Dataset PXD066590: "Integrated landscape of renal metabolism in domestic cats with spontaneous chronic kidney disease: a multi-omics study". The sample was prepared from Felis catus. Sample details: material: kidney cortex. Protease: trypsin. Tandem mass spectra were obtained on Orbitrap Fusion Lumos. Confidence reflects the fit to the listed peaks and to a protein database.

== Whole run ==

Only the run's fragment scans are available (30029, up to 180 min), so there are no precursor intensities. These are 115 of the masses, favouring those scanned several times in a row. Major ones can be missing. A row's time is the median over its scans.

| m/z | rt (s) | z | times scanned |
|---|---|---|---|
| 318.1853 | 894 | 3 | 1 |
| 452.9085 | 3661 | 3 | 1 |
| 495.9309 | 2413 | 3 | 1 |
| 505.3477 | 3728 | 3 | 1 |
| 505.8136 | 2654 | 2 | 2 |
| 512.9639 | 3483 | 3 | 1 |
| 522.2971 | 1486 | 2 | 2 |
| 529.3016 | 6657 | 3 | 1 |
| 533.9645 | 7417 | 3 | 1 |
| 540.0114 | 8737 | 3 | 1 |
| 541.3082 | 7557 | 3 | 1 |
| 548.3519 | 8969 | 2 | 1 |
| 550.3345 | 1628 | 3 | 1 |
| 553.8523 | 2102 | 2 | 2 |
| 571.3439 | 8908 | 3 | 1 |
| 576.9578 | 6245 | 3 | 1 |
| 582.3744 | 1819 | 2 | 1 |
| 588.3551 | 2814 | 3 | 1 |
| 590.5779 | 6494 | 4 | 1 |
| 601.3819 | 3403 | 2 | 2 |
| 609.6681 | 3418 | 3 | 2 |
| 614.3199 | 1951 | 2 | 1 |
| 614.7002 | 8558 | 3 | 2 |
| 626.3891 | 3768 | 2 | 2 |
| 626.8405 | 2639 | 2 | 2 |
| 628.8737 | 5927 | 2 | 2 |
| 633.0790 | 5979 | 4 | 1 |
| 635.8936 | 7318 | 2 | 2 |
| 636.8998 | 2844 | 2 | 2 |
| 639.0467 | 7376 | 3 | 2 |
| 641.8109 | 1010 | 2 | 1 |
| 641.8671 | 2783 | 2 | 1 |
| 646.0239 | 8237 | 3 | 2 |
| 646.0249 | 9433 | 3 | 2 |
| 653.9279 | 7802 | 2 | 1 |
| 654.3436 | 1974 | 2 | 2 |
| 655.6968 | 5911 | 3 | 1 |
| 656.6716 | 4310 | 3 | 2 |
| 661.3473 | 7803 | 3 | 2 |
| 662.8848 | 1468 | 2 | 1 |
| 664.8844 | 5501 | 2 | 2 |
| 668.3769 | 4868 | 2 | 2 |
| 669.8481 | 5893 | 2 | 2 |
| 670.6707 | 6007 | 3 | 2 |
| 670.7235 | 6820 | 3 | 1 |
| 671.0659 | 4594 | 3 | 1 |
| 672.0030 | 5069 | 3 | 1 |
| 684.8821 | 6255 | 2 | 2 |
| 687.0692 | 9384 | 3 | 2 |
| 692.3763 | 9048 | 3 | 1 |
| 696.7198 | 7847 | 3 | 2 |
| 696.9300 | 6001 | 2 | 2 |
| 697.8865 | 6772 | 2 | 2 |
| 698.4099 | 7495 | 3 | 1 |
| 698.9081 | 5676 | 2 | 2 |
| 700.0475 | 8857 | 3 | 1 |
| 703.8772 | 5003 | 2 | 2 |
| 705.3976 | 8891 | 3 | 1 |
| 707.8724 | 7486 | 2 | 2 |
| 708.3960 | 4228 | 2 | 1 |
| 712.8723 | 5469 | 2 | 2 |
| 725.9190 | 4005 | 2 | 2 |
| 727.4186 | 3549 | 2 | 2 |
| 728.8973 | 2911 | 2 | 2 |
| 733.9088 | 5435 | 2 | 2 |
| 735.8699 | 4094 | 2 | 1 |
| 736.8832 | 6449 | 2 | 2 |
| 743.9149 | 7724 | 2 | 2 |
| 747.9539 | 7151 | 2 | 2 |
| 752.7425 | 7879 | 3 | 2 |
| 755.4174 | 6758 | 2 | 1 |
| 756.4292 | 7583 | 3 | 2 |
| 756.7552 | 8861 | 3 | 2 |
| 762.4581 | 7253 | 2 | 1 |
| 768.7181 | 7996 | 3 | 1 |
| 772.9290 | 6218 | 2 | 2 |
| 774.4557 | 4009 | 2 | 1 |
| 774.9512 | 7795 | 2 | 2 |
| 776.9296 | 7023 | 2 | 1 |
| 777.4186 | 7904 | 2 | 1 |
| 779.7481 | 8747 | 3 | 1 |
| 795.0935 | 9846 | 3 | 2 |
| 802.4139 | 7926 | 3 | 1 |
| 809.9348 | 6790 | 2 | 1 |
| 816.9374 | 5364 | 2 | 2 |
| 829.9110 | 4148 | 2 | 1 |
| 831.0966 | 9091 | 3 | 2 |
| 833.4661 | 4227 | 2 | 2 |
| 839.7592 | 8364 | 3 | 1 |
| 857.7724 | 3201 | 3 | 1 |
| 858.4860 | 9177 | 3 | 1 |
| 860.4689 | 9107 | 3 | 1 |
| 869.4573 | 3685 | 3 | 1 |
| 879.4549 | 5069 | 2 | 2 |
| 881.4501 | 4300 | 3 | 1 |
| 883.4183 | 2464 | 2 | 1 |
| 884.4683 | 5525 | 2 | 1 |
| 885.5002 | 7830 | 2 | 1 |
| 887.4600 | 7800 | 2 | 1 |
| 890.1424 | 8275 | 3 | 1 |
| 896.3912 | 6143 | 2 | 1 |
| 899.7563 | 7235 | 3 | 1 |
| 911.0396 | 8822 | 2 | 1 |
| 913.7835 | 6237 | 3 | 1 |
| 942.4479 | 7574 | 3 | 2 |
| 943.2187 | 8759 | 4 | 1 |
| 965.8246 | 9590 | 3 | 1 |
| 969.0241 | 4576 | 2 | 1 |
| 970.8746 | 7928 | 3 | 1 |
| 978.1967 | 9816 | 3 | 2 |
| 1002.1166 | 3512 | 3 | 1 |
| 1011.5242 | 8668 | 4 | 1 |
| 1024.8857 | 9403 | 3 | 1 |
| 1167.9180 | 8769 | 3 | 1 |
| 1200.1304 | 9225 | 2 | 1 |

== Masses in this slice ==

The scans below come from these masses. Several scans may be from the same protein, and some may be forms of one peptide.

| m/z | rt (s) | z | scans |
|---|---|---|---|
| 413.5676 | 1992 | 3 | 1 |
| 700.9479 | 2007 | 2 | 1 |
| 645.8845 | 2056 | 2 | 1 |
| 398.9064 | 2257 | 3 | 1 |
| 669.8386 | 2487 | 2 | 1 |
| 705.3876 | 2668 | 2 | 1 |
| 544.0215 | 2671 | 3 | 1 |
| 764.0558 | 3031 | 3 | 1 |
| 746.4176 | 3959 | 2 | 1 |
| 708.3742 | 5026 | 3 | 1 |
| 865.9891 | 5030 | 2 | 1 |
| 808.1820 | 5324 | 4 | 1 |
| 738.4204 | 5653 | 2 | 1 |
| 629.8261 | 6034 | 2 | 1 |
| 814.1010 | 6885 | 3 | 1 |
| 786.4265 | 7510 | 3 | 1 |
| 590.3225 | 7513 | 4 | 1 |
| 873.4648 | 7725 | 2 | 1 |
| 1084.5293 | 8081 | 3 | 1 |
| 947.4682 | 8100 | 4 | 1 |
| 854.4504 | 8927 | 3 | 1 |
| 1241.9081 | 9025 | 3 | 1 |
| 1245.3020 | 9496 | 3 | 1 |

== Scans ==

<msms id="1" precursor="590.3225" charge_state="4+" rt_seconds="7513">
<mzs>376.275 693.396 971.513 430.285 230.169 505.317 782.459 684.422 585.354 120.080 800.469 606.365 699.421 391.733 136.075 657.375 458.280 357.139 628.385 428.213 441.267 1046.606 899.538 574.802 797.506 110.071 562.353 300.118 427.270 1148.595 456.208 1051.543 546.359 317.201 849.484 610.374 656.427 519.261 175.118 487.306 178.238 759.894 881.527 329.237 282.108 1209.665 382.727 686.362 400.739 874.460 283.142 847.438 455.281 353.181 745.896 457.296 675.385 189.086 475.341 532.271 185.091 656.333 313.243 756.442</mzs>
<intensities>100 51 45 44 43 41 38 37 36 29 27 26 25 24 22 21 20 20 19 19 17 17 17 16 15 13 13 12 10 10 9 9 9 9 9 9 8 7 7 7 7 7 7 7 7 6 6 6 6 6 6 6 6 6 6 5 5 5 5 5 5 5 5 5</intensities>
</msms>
Fragment annotation: 120.080 -> immonium F, 136.075 -> immonium Y, 185.091 -> int. PS, 189.086 -> int. ST, 230.169 -> intact tag, 282.108 -> int. PSD-H2O, 300.118 -> int. PSD, 317.201 -> b1, 357.139 -> int. PSDG, 376.275 -> y1, 430.285 -> b2, 456.208 -> int. PSDGV, 487.306 -> y2-H2O, 505.317 -> y2, 574.802 -> y9^2+, 606.365 -> y3, 610.374 -> b4-H2O, 628.385 -> b4, 656.333 -> y10^2+, 675.385 -> y4-H2O, 693.396 -> y4, 699.421 -> b5, 782.459 -> b6-H2O, 800.469 -> b6, 849.484 -> y6, 881.527 -> b7-H2O, 899.538 -> b7, 1046.606 -> b8, 1051.543 -> y8, 1148.595 -> y9, 1209.665 -> b9
Shortlist: {"(+229.16)-SIPTATVFYPSDGVSTEK(+229.16) picked at isotope +1": 0.99}

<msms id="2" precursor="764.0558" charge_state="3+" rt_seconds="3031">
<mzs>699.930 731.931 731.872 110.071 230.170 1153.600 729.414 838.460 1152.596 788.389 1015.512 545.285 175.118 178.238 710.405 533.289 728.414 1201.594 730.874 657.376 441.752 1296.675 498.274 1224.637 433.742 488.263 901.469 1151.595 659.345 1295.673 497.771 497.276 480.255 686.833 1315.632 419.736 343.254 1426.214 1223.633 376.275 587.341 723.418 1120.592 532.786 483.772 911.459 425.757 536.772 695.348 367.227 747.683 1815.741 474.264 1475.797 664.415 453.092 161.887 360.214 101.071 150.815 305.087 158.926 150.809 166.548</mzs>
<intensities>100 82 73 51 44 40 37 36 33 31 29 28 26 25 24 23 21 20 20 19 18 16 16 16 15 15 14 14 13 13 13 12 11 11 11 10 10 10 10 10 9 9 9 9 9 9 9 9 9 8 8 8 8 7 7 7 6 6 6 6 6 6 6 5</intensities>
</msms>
Fragment annotation: 101.071 -> immonium Q, 110.071 -> immonium H, 175.118 -> y1, 230.170 -> intact tag, 367.227 -> b1, 419.736 -> b5^2+, 488.263 -> b6^2+, 536.772 -> b7-NH3^2+, 545.285 -> b7^2+, 659.345 -> y6, 686.833 -> b9-NH3^2+, 695.348 -> b9^2+, 710.405 -> b4, 788.389 -> y7, 838.460 -> b5, 901.469 -> y8, 1015.512 -> y9, 1201.594 -> y10, 1315.632 -> y11
Shortlist: {"(+229.16)-HTLEQHNWNIEAAVQDR": 0.99}

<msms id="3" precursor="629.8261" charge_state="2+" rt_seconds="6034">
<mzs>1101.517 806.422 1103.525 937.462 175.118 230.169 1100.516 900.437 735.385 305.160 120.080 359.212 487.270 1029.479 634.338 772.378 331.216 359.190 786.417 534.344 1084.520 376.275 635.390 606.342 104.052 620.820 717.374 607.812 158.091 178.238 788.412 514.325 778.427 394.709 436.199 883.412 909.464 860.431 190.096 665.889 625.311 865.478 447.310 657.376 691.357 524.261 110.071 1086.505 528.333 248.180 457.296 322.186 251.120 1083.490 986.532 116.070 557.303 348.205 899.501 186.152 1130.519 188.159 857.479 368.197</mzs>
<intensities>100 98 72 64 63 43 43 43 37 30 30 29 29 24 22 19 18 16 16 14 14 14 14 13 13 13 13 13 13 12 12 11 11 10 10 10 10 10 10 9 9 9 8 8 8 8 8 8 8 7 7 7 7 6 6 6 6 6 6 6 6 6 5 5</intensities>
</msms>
Fragment annotation: 104.052 -> immonium M, 120.080 -> immonium F, 158.091 -> y1-NH3, 175.118 -> y1, 230.169 -> intact tag, 305.160 -> y2-NH3, 322.186 -> y2, 331.216 -> a1, 359.212 -> b1, 436.199 -> y3-NH3, 487.270 -> b2, 524.261 -> y4, 606.342 -> a3, 620.820 -> prec-H2O^2+, 625.311 -> y5, 634.338 -> b3, 717.374 -> b4-H2O, 735.385 -> b4, 772.378 -> y6, 778.427 -> a5, 788.412 -> b5-H2O, 806.422 -> b5, 883.412 -> y7-NH3, 900.437 -> y7, 909.464 -> a6, 937.462 -> b6, 1084.520 -> b7
Shortlist: {"(+229.16)-EQFTAMFR": 0.99}

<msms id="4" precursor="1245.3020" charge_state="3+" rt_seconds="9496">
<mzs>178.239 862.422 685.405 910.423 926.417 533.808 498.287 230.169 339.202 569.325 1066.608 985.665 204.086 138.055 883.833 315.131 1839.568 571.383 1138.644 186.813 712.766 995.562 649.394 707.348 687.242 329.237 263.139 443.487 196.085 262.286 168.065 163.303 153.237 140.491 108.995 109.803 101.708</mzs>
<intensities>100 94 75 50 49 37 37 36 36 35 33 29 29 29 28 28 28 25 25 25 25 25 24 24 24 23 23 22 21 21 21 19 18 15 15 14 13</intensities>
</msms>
Fragment annotation: 230.169 -> intact tag, 329.237 -> b1, 685.405 -> b4, 910.423 -> y8, 995.562 -> b7, 1066.608 -> b8
Shortlist: {"(+229.16)-VLQDPNVAAFM(+15.99)VEPIQGEAGVVVPDPGYMMGVR picked at isotope +3": 0.25, "(+229.16)-VLQDPNVAAFMVEPIQGEAGVVVPDPGYM(+15.99)MGVR picked at isotope +3": 0.10, "(+229.16)-VLQDPNVAAFMVEPIQGEAGVVVPDPGYMM(+15.99)GVR picked at isotope +3": 0.10, "(+229.16)-VLQDPNVAAFMVEPIQGEAGVVVPDP(+15.99)GYMMGVR picked at isotope +3": 0.05}
Positional isomers that this scan does not fully resolve.

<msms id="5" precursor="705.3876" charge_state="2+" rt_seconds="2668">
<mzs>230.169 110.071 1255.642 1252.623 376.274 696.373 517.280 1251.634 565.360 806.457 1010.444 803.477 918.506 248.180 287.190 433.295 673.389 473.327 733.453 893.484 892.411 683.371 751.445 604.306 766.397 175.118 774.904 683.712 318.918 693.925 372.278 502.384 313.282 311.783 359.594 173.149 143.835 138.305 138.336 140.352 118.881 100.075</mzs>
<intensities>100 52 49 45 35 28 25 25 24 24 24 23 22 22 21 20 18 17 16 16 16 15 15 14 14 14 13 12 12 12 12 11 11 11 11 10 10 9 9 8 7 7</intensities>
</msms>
Fragment annotation: 230.169 -> intact tag, 287.190 -> b1, 376.274 -> y1, 433.295 -> y2, 517.280 -> b3, 604.306 -> b4, 696.373 -> prec-H2O^2+, 806.457 -> y5, 893.484 -> y6
Shortlist: {"(+229.16)-GTESPFEGK(+229.16)": 0.98}

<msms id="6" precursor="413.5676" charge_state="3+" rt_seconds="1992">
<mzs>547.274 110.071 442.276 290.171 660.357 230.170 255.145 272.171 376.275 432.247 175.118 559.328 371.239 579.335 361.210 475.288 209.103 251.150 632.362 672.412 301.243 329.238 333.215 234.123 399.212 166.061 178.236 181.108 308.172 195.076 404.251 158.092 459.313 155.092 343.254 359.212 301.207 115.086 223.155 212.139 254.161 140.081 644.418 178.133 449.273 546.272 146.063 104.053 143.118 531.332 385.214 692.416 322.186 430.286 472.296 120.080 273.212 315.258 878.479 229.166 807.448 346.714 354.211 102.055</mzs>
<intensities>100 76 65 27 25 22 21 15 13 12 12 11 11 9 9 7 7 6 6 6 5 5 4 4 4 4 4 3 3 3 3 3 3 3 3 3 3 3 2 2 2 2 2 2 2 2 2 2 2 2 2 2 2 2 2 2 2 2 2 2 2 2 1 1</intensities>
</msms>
Fragment annotation: 104.053 -> immonium M, 110.071 -> immonium H, 158.092 -> y1-NH3, 175.118 -> y1, 181.108 -> int. HA-CO, 209.103 -> int. HA, 223.155 -> int. LH-CO, 230.170 -> intact tag, 251.150 -> int. LH, 254.161 -> y2-H2O, 255.145 -> y2-NH3, 272.171 -> y2, 290.171 -> y5^2+, 308.172 -> int. HAV, 322.186 -> int. LHA, 333.215 -> a1, 346.714 -> y6^2+, 354.211 -> y3-NH3, 361.210 -> b1, 371.239 -> y3, 399.212 -> b5^2+, 404.251 -> a2, 432.247 -> b2, 442.276 -> y4, 547.274 -> b3, 579.335 -> y5, 632.362 -> a4, 660.357 -> b4, 692.416 -> y6, 807.448 -> y7, 878.479 -> y8
Shortlist: {"(+229.16)-MADLHAVPR": 0.99}

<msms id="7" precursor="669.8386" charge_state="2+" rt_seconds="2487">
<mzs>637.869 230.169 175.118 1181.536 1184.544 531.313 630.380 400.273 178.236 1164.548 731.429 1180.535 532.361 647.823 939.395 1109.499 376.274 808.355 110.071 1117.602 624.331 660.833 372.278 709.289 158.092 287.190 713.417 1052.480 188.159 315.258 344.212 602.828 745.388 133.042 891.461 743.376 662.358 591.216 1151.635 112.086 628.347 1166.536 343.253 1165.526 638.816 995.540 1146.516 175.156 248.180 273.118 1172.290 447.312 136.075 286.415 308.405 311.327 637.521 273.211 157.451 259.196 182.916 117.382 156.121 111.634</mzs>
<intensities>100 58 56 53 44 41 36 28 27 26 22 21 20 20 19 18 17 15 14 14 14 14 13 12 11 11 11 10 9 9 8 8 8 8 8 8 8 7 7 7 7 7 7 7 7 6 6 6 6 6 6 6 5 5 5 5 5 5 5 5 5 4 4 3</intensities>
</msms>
Fragment annotation: 112.086 -> immonium R-NH3, 133.042 -> immonium C(cam), 158.092 -> y1-NH3, 175.118 -> y1, 230.169 -> intact tag, 259.196 -> a1, 273.118 -> y2-NH3, 287.190 -> b1, 372.278 -> a2, 400.273 -> b2, 531.313 -> b3, 591.216 -> y5-NH3, 630.380 -> b4, 660.833 -> prec-H2O^2+, 709.289 -> y6, 713.417 -> b5-H2O, 731.429 -> b5, 808.355 -> y7, 891.461 -> b6, 939.395 -> y8, 1052.480 -> y9, 1164.548 -> b9
Shortlist: {"(+229.16)-GLMVTC(+57.02)GTDR": 0.99}

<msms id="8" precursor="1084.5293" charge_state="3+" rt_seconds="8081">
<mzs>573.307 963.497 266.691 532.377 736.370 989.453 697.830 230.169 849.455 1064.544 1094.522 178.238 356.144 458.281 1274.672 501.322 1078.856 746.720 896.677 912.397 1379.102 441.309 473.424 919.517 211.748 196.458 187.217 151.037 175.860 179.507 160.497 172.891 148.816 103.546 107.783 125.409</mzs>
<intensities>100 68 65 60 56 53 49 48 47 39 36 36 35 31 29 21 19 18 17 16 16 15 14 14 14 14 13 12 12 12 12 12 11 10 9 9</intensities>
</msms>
Fragment annotation: 230.169 -> intact tag, 266.691 -> y2^2+, 356.144 -> int. PEE, 458.281 -> b2, 532.377 -> y2, 573.307 -> b3, 697.830 -> y10^2+, 736.370 -> b4, 849.455 -> b5, 963.497 -> b6, 989.453 -> y15^2+, 1064.544 -> b7, 1078.856 -> prec-NH3^3+, 1094.522 -> y17^2+, 1274.672 -> b9
Shortlist: {"(+229.16)-LDDYLNTPLPEEIDANTC(+57.02)GDEDK(+229.16)R": 0.90}

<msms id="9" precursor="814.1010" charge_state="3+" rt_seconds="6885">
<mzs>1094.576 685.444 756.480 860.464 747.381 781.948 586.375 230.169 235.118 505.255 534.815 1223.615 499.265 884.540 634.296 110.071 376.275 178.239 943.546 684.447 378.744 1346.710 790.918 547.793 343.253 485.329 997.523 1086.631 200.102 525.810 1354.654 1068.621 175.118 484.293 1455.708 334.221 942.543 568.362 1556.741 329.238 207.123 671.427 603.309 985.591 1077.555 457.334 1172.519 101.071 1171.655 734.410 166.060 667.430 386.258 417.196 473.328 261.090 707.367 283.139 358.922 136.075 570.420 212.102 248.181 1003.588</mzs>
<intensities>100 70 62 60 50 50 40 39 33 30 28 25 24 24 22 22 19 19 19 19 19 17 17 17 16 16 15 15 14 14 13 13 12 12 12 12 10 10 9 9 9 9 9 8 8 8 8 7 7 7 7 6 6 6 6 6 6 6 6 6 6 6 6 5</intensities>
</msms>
Fragment annotation: 101.071 -> immonium Q, 110.071 -> immonium H, 175.118 -> y1, 200.102 -> int. AQ, 207.123 -> int. PH-CO, 230.169 -> intact tag, 235.118 -> int. PH, 261.090 -> int. ME, 329.238 -> b1, 386.258 -> b2, 417.196 -> y3-NH3, 457.334 -> a3, 485.329 -> b3, 499.265 -> y8^2+, 505.255 -> y4, 547.793 -> y9^2+, 568.362 -> b4-H2O, 586.375 -> b4, 603.309 -> y10-H2O^2+, 634.296 -> y5, 667.430 -> b5-H2O, 685.444 -> b5, 747.381 -> y6, 756.480 -> b6, 790.918 -> b13^2+, 860.464 -> y7, 884.540 -> b7, 985.591 -> b8, 997.523 -> y8, 1068.621 -> b9-H2O, 1077.555 -> y9-NH3, 1086.631 -> b9, 1094.576 -> y9, 1223.615 -> y10, 1346.710 -> b11, 1354.654 -> y11, 1455.708 -> y12, 1556.741 -> y13
Shortlist: {"(+229.16)-VGVTVAQTTMEPHLLEAC(+57.02)VR": 0.99}

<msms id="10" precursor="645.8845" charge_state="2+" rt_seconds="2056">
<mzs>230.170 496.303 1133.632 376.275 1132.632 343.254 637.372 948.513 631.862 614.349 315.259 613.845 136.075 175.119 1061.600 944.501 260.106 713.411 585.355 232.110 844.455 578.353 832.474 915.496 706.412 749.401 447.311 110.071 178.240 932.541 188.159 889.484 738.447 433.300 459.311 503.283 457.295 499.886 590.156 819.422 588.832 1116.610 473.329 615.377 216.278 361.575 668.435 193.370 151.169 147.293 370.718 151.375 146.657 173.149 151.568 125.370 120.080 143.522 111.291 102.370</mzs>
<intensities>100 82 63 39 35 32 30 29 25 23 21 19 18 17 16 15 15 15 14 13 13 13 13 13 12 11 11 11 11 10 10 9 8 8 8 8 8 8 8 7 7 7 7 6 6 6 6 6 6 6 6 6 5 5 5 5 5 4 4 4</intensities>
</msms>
Fragment annotation: 230.170 -> intact tag, 315.259 -> a1, 343.254 -> b1, 376.275 -> y1, 447.311 -> y2, 457.295 -> b2, 578.353 -> y3, 585.355 -> b3, 637.372 -> prec-NH3^2+, 706.412 -> y4, 713.411 -> b4, 844.455 -> b5, 915.496 -> b6, 948.513 -> y6
Shortlist: {"(+229.16)-LNQQMAK(+229.16)": 0.99}

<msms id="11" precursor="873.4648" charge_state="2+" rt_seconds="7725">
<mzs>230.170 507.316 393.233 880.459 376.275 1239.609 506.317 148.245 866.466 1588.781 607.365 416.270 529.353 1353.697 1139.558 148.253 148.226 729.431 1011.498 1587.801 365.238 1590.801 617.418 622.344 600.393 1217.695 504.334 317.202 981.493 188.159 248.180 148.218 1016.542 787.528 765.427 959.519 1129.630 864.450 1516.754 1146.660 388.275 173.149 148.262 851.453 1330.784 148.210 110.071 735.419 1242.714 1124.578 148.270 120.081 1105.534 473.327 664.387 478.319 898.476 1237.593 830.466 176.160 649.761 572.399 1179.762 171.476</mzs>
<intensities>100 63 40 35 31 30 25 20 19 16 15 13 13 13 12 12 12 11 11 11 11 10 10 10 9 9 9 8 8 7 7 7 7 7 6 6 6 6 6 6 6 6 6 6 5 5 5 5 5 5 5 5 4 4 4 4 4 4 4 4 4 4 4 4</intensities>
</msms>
Fragment annotation: 230.170 -> intact tag, 365.238 -> a1, 376.275 -> y1, 393.233 -> b1, 478.319 -> a2, 506.317 -> b2, 507.316 -> y2, 607.365 -> b3, 622.344 -> y3, 664.387 -> b4, 735.419 -> y4, 765.427 -> b5, 864.450 -> prec-H2O^2+, 866.466 -> y5, 880.459 -> b6, 981.493 -> y6, 1011.498 -> b7, 1124.578 -> b8, 1139.558 -> y8, 1239.609 -> b9, 1353.697 -> y10
Shortlist: {"(+229.16)-YITGTDMLDMK(+229.16)": 0.99}

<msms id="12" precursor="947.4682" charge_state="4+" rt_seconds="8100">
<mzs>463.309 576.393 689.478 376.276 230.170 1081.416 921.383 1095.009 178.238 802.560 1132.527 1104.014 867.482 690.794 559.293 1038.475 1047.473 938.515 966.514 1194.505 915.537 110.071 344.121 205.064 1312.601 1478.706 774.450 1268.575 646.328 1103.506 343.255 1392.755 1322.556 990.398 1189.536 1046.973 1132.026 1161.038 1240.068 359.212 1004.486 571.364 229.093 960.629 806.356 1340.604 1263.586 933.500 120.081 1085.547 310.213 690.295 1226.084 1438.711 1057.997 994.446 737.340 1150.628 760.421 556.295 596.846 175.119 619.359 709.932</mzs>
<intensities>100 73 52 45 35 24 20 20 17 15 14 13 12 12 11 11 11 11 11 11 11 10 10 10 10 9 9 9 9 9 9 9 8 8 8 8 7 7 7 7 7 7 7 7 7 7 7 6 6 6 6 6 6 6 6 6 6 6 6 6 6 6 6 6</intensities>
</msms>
Fragment annotation: 110.071 -> immonium H, 120.081 -> immonium F, 205.064 -> int. GM(+15.99), 230.170 -> intact tag, 359.212 -> b1, 376.276 -> y1, 463.309 -> y2, 559.293 -> b3, 576.393 -> y3, 646.328 -> b4, 689.478 -> y4, 802.560 -> y5, 806.356 -> b5, 921.383 -> b6, 960.629 -> y7, 994.446 -> b15-H2O^2+, 1046.973 -> b16^2+, 1047.473 -> b16^2+ 13C, 1081.416 -> b7, 1103.506 -> b17^2+, 1104.014 -> b17^2+ 13C, 1132.026 -> b18^2+, 1132.527 -> b18^2+ 13C, 1194.505 -> b8, 1322.556 -> b9, 1392.755 -> y12-NH3
Shortlist: {"(+229.16)-EAESC(+57.02)DC(+57.02)LQGFQLTHSLGGGTGSGM(+15.99)GTLLISK(+229.16) picked at isotope +1": 0.60, "(+229.16)-EAESC(+57.02)DC(+57.02)LQGFQ(+0.98)LTHSLGGGTGSGM(+15.99)GTLLISK(+229.16)": 0.20}

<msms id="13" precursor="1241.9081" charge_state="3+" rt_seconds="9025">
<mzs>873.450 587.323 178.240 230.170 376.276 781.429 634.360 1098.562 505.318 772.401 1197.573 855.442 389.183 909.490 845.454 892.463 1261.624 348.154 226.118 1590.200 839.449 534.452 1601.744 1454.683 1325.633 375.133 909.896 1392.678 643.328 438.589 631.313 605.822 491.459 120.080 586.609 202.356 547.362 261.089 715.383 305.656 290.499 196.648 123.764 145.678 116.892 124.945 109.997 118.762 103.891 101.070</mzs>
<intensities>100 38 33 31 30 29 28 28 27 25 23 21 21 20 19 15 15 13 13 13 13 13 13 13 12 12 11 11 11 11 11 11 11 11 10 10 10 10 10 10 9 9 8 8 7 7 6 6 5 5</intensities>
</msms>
Fragment annotation: 101.070 -> immonium Q, 120.080 -> immonium F, 226.118 -> int. PQ, 230.170 -> intact tag, 261.089 -> int. ME, 375.133 -> int. MEN, 376.276 -> y1, 389.183 -> int. PQY, 505.318 -> y2, 587.323 -> b3, 634.360 -> y3, 715.383 -> b4, 772.401 -> b5, 781.429 -> y4, 845.454 -> a6, 855.442 -> b6-H2O, 873.450 -> b6, 892.463 -> y5-NH3, 909.490 -> y5, 1098.562 -> b8, 1197.573 -> y7, 1261.624 -> b9, 1325.633 -> y8, 1454.683 -> y9, 1601.744 -> y10
Shortlist: {"(+229.16)-ELDQGTPQYMENMEQVFEQC(+57.02)QQFEEK(+229.16)": 0.99}

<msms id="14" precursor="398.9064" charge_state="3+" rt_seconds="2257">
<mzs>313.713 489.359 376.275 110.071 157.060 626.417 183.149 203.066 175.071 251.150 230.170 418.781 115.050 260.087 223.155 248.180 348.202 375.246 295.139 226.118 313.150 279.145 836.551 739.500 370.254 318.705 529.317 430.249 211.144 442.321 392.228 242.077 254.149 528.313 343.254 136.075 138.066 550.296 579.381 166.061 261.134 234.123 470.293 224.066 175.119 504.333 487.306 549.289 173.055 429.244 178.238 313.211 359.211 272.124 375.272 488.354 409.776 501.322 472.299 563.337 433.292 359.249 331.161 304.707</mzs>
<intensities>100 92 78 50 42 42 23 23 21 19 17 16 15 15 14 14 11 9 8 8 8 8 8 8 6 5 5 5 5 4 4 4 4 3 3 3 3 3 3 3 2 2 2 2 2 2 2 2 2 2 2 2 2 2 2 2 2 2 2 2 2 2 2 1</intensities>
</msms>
Fragment annotation: none
Shortlist: not identified

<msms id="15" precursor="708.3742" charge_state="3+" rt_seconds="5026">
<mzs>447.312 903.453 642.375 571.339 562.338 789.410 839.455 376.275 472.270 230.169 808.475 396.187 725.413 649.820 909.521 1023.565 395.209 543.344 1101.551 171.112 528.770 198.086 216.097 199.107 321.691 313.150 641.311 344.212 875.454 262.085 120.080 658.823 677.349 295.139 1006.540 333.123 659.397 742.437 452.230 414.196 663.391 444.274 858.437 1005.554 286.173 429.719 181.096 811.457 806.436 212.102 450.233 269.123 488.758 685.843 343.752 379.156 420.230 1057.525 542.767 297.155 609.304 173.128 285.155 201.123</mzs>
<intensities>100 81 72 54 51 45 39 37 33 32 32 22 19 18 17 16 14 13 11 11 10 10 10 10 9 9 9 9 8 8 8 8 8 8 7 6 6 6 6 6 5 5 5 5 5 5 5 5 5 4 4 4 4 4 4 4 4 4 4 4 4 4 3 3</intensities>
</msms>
Fragment annotation: 120.080 -> immonium F, 230.169 -> intact tag, 321.691 -> y3^2+, 376.275 -> y1, 444.274 -> a2, 472.270 -> b2, 543.344 -> a3, 571.339 -> b3, 642.375 -> y3, 789.410 -> b5, 858.437 -> b6-H2O
Shortlist: {"(+229.16)-QNVMSSRSSFQHEK(+229.16)": 0.65}

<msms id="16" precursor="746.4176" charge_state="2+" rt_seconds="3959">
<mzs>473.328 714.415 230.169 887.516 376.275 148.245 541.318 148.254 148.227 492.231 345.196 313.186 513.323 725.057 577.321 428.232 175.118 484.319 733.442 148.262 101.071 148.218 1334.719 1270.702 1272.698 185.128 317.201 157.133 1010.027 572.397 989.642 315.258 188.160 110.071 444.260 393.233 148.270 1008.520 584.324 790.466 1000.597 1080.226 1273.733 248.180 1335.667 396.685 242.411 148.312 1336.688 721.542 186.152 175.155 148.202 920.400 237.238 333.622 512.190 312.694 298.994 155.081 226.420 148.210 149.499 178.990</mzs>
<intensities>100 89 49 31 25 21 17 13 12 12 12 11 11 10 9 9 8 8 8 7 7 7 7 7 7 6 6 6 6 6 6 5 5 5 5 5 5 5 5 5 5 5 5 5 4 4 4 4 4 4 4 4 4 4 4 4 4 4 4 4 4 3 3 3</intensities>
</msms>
Fragment annotation: 230.169 -> intact tag, 317.201 -> a1, 345.196 -> b1, 376.275 -> y1, 428.232 -> b2-CH4SO, 444.260 -> y6^2+, 473.328 -> y2, 492.231 -> b2, 541.318 -> b3-CH4SO, 577.321 -> a3, 714.415 -> prec-CH4SO^2+, 733.442 -> y4, 790.466 -> y5, 887.516 -> y6, 1000.597 -> y7
Shortlist: {"(+229.16)-DM(+15.99)LPGPYPK(+229.16)": 0.99}

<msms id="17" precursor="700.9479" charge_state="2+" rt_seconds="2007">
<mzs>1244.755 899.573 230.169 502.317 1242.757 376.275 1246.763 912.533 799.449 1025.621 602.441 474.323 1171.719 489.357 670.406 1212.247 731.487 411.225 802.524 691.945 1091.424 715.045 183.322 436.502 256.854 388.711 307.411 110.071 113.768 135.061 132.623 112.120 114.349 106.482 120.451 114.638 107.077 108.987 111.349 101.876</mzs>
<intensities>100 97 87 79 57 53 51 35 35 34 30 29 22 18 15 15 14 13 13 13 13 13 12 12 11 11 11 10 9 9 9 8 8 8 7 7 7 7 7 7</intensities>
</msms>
Fragment annotation: 230.169 -> intact tag, 376.275 -> y1, 411.225 -> int. PAEL, 474.323 -> a3, 489.357 -> y2, 502.317 -> b3, 602.441 -> y3, 670.406 -> b5, 691.945 -> prec-H2O^2+, 731.487 -> y4, 799.449 -> b6, 802.524 -> y5, 899.573 -> y6, 912.533 -> b7, 1025.621 -> b8
Shortlist: {"SGK(+229.16)PAELLK(+229.16)": 0.99}

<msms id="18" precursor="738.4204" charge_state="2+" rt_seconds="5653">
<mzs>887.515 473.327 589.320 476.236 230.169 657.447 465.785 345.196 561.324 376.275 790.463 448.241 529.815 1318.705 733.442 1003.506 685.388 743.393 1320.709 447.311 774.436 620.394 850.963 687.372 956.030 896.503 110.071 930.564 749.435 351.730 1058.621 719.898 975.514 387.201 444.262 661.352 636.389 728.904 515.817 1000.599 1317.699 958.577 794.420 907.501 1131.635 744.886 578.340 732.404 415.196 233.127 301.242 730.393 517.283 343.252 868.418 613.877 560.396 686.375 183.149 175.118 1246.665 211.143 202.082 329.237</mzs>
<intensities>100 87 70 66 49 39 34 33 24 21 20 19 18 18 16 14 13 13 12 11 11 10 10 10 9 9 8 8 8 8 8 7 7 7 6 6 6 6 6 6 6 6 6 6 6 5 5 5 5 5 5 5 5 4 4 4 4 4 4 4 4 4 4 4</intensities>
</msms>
Relative to scan 16, this peptide measures about 15.99 Da lighter. The peaks in common include that scan's b1, y1, y2, y4, y5, y6, y6^2+ and y7. Moved by the same mass: scan 16's b2 to 476.236.
Fragment annotation: 183.149 -> int. LP-CO, 211.143 -> int. LP, 230.169 -> intact tag, 345.196 -> b1, 376.275 -> y1, 415.196 -> int. PGPY, 444.262 -> y6^2+, 448.241 -> a2, 473.327 -> y2, 476.236 -> b2, 561.324 -> a3, 589.320 -> b3, 636.389 -> y3, 686.375 -> b4, 733.442 -> y4, 743.393 -> b5, 790.463 -> y5, 887.515 -> y6, 975.514 -> a7, 1000.599 -> y7, 1003.506 -> b7, 1131.635 -> y8
Shortlist: {"(+229.16)-DMLPGPYPK(+229.16)": 0.99}

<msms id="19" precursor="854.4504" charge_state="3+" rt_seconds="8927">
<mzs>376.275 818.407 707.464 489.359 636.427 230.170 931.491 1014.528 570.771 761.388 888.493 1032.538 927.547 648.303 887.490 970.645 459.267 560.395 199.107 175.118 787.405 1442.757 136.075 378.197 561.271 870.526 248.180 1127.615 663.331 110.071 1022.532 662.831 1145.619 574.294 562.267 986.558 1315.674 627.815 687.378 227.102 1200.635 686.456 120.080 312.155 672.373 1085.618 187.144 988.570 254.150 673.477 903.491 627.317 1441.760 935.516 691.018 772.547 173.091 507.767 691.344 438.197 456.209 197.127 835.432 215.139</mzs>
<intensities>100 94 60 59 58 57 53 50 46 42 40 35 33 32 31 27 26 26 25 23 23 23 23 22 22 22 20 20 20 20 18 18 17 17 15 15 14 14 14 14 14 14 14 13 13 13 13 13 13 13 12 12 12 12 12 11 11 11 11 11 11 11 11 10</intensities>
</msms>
Fragment annotation: 120.080 -> immonium F, 136.075 -> immonium Y, 187.144 -> int. LT-CO, 197.127 -> int. LT-H2O, 215.139 -> int. LT, 230.170 -> intact tag, 376.275 -> y1, 489.359 -> y2, 561.271 -> b3, 636.427 -> y3, 648.303 -> b4, 707.464 -> y4, 761.388 -> b5, 818.407 -> b6, 870.526 -> y5, 903.491 -> a7, 927.547 -> y6, 931.491 -> b7, 1014.528 -> b8-H2O, 1032.538 -> b8, 1085.618 -> y8, 1127.615 -> b9-H2O, 1145.619 -> b9, 1200.635 -> y9, 1315.674 -> y10
Shortlist: {"(+229.16)-SEDSLGLTITDN(+0.98)GTGYAFIK(+229.16)": 0.90}

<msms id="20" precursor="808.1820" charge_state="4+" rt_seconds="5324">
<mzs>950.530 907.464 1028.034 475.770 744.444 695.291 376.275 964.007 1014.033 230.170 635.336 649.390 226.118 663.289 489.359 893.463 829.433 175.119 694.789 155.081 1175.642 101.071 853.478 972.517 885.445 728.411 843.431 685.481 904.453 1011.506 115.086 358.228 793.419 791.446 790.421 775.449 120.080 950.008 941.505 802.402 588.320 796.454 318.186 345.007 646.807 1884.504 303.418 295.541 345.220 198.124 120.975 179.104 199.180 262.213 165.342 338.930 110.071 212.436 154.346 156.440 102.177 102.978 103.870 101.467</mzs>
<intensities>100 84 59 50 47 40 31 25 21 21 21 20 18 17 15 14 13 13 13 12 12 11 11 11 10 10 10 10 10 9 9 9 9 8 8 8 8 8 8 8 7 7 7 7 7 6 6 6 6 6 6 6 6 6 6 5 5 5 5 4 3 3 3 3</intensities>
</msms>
Fragment annotation: 101.071 -> immonium Q, 120.080 -> immonium F, 155.081 -> int. PG, 198.124 -> int. QP-CO, 226.118 -> int. QP, 230.170 -> intact tag, 376.275 -> y1, 475.770 -> y6^2+, 489.359 -> y2, 588.320 -> y8^2+, 649.390 -> y3, 728.411 -> b4, 796.454 -> y4, 843.431 -> b13^2+, 853.478 -> y5, 907.464 -> b14^2+, 950.530 -> y6, 964.007 -> b15^2+, 1028.034 -> b16^2+, 1175.642 -> y8
Shortlist: {"(+229.16)-ELQQAQTSRPESTQIQPQPGFC(+57.02)IK(+229.16)": 0.90}

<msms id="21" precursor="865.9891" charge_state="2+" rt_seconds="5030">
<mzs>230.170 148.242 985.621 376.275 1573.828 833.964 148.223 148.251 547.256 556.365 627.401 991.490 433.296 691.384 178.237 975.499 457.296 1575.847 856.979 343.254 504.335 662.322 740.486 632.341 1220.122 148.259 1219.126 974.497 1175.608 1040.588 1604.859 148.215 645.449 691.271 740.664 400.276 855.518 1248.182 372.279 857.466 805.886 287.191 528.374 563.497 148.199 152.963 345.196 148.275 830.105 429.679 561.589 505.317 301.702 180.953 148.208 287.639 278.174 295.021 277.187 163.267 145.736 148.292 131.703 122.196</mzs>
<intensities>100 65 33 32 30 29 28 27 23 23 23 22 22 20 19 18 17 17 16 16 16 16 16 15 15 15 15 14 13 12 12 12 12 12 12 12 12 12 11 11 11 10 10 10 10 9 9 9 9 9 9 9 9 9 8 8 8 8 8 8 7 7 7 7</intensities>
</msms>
Fragment annotation: 230.170 -> intact tag, 287.191 -> b1, 372.279 -> a2, 376.275 -> y1, 400.276 -> b2, 457.296 -> b3, 505.317 -> y2, 556.365 -> b4, 627.401 -> b5, 691.384 -> y4, 740.486 -> b6, 856.979 -> prec-H2O^2+, 857.466 -> prec-NH3^2+, 991.490 -> y7, 1040.588 -> b9, 1175.608 -> y9
Shortlist: {"(+229.16)-GLGVALGQDGEEK(+229.16)": 0.99}

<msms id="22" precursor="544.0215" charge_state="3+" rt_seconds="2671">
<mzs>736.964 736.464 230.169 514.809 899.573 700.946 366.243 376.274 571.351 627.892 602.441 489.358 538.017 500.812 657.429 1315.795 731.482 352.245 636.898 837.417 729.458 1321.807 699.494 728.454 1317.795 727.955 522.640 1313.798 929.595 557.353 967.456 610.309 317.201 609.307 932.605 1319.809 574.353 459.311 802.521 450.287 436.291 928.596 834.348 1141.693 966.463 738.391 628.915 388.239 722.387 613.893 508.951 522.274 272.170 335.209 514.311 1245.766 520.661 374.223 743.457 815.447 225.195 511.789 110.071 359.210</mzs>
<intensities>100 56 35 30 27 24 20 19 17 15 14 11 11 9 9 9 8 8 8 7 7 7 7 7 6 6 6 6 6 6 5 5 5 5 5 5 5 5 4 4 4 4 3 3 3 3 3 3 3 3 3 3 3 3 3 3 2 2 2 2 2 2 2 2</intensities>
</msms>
Compared with scan 17, the neutral mass is about 229.16 Da heavier. Shared peaks include that scan's y1, y2, y3 and y5. Moved by the same mass: scan 17's b3 to 731.482, b5 to 899.573, b7 to 1141.693.
Fragment annotation: 230.169 -> intact tag, 317.201 -> b1, 366.243 -> b3^2+, 374.223 -> b2, 376.274 -> y1, 450.287 -> b5^2+, 489.358 -> y2, 514.809 -> b6^2+, 538.017 -> prec-H2O^3+, 571.351 -> b7^2+, 602.441 -> y3, 627.892 -> b8^2+, 628.915 -> y7^2+, 657.429 -> y8^2+, 731.482 -> b3, 802.521 -> y5, 899.573 -> b5, 1141.693 -> b7
Shortlist: {"(+229.16)-SGK(+229.16)PAELLK(+229.16)": 0.99}

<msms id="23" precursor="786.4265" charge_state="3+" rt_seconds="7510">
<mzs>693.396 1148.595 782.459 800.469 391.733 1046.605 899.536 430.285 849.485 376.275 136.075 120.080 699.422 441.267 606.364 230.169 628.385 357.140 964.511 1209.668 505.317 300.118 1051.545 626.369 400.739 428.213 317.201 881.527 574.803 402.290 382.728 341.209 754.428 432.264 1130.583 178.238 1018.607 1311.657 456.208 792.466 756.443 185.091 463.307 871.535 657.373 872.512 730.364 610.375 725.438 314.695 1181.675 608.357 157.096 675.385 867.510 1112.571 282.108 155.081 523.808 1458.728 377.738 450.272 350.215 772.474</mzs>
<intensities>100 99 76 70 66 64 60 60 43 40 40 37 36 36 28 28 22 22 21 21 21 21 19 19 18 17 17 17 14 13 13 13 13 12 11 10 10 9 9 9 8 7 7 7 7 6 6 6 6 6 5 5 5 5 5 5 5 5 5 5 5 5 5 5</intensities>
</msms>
Fragment annotation: 120.080 -> immonium F, 136.075 -> immonium Y, 157.096 -> int. GV, 185.091 -> int. PS, 230.169 -> intact tag, 282.108 -> int. PSD-H2O, 300.118 -> int. PSD, 317.201 -> b1, 357.140 -> int. PSDG, 376.275 -> y1, 402.290 -> a2, 430.285 -> b2, 456.208 -> int. PSDGV, 505.317 -> y2, 574.803 -> y9^2+, 606.364 -> y3, 610.375 -> b4-H2O, 628.385 -> b4, 675.385 -> y4-H2O, 693.396 -> y4, 699.422 -> b5, 772.474 -> a6, 782.459 -> b6-H2O, 792.466 -> y5, 800.469 -> b6, 849.485 -> y6, 881.527 -> b7-H2O, 899.536 -> b7, 964.511 -> y7, 1018.607 -> a8, 1046.605 -> b8, 1051.545 -> y8, 1130.583 -> y9-H2O, 1148.595 -> y9, 1181.675 -> a9, 1209.668 -> b9, 1311.657 -> y10, 1458.728 -> y11
Shortlist: {"(+229.16)-SIPTATVFYPSDGVSTEK(+229.16)": 0.99}

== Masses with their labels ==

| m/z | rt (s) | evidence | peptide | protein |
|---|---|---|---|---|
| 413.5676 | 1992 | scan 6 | (+229.16)-MADLHAVPR | DPYSL3 |
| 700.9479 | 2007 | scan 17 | SGK(+229.16)PAELLK(+229.16) | TKT |
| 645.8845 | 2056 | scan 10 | (+229.16)-LNQQMAK(+229.16) | SRP54 |
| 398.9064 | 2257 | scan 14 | no label | - |
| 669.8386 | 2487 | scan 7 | (+229.16)-GLMVTC(+57.02)GTDR | WDFY1 |
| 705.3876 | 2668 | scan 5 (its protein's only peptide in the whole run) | (+229.16)-GTESPFEGK(+229.16) | MAP1B (rests on one peptide) |
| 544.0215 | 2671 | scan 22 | (+229.16)-SGK(+229.16)PAELLK(+229.16) | TKT |
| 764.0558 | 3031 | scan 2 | (+229.16)-HTLEQHNWNIEAAVQDR | FAF2 |
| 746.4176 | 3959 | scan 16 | (+229.16)-DM(+15.99)LPGPYPK(+229.16) | NMRK1 |
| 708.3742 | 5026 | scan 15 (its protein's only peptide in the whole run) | (+229.16)-QNVMSSRSSFQHEK(+229.16) (uncertain) | AOPEP, if the peptide is right (rests on one peptide) |
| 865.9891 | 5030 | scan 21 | (+229.16)-GLGVALGQDGEEK(+229.16) | SLC25A24 |
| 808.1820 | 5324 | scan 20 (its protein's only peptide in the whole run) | (+229.16)-ELQQAQTSRPESTQIQPQPGFC(+57.02)IK(+229.16) | PIH1D1 (rests on one peptide) |
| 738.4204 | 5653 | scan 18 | (+229.16)-DMLPGPYPK(+229.16) | NMRK1 |
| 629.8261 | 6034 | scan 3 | (+229.16)-EQFTAMFR | TUBB4B |
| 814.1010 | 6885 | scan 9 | (+229.16)-VGVTVAQTTMEPHLLEAC(+57.02)VR | QARS1 |
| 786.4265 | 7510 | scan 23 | (+229.16)-SIPTATVFYPSDGVSTEK(+229.16) | TKT |
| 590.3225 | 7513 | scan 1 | (+229.16)-SIPTATVFYPSDGVSTEK(+229.16) picked at isotope +1 | TKT |
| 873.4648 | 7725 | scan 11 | (+229.16)-YITGTDMLDMK(+229.16) | TMED5 |
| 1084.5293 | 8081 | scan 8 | (+229.16)-LDDYLNTPLPEEIDANTC(+57.02)GDEDK(+229.16)R | CLIC5 |
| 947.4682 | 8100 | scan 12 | (+229.16)-EAESC(+57.02)DC(+57.02)LQGFQLTHSLGGGTGSGM(+15.99)GTLLISK(+229.16) picked at isotope +1 (uncertain) | TUBB4B, if the peptide is right |
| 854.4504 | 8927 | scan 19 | (+229.16)-SEDSLGLTITDN(+0.98)GTGYAFIK(+229.16) | GIPC2 |
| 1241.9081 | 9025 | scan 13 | (+229.16)-ELDQGTPQYMENMEQVFEQC(+57.02)QQFEEK(+229.16) | PACSIN2 |
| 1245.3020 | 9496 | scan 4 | (+229.16)-VLQDPNVAAFM(+15.99)VEPIQGEAGVVVPDPGYMMGVR picked at isotope +3 (only a guess) | OAT, if the peptide is right |

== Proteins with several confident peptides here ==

- Scans 1, 17, 22 and 23: 2 peptides of Transketolase (TKT, A0ABI7YVR3). These scans cover residues 502-519 and 658-666 of its 686 residues.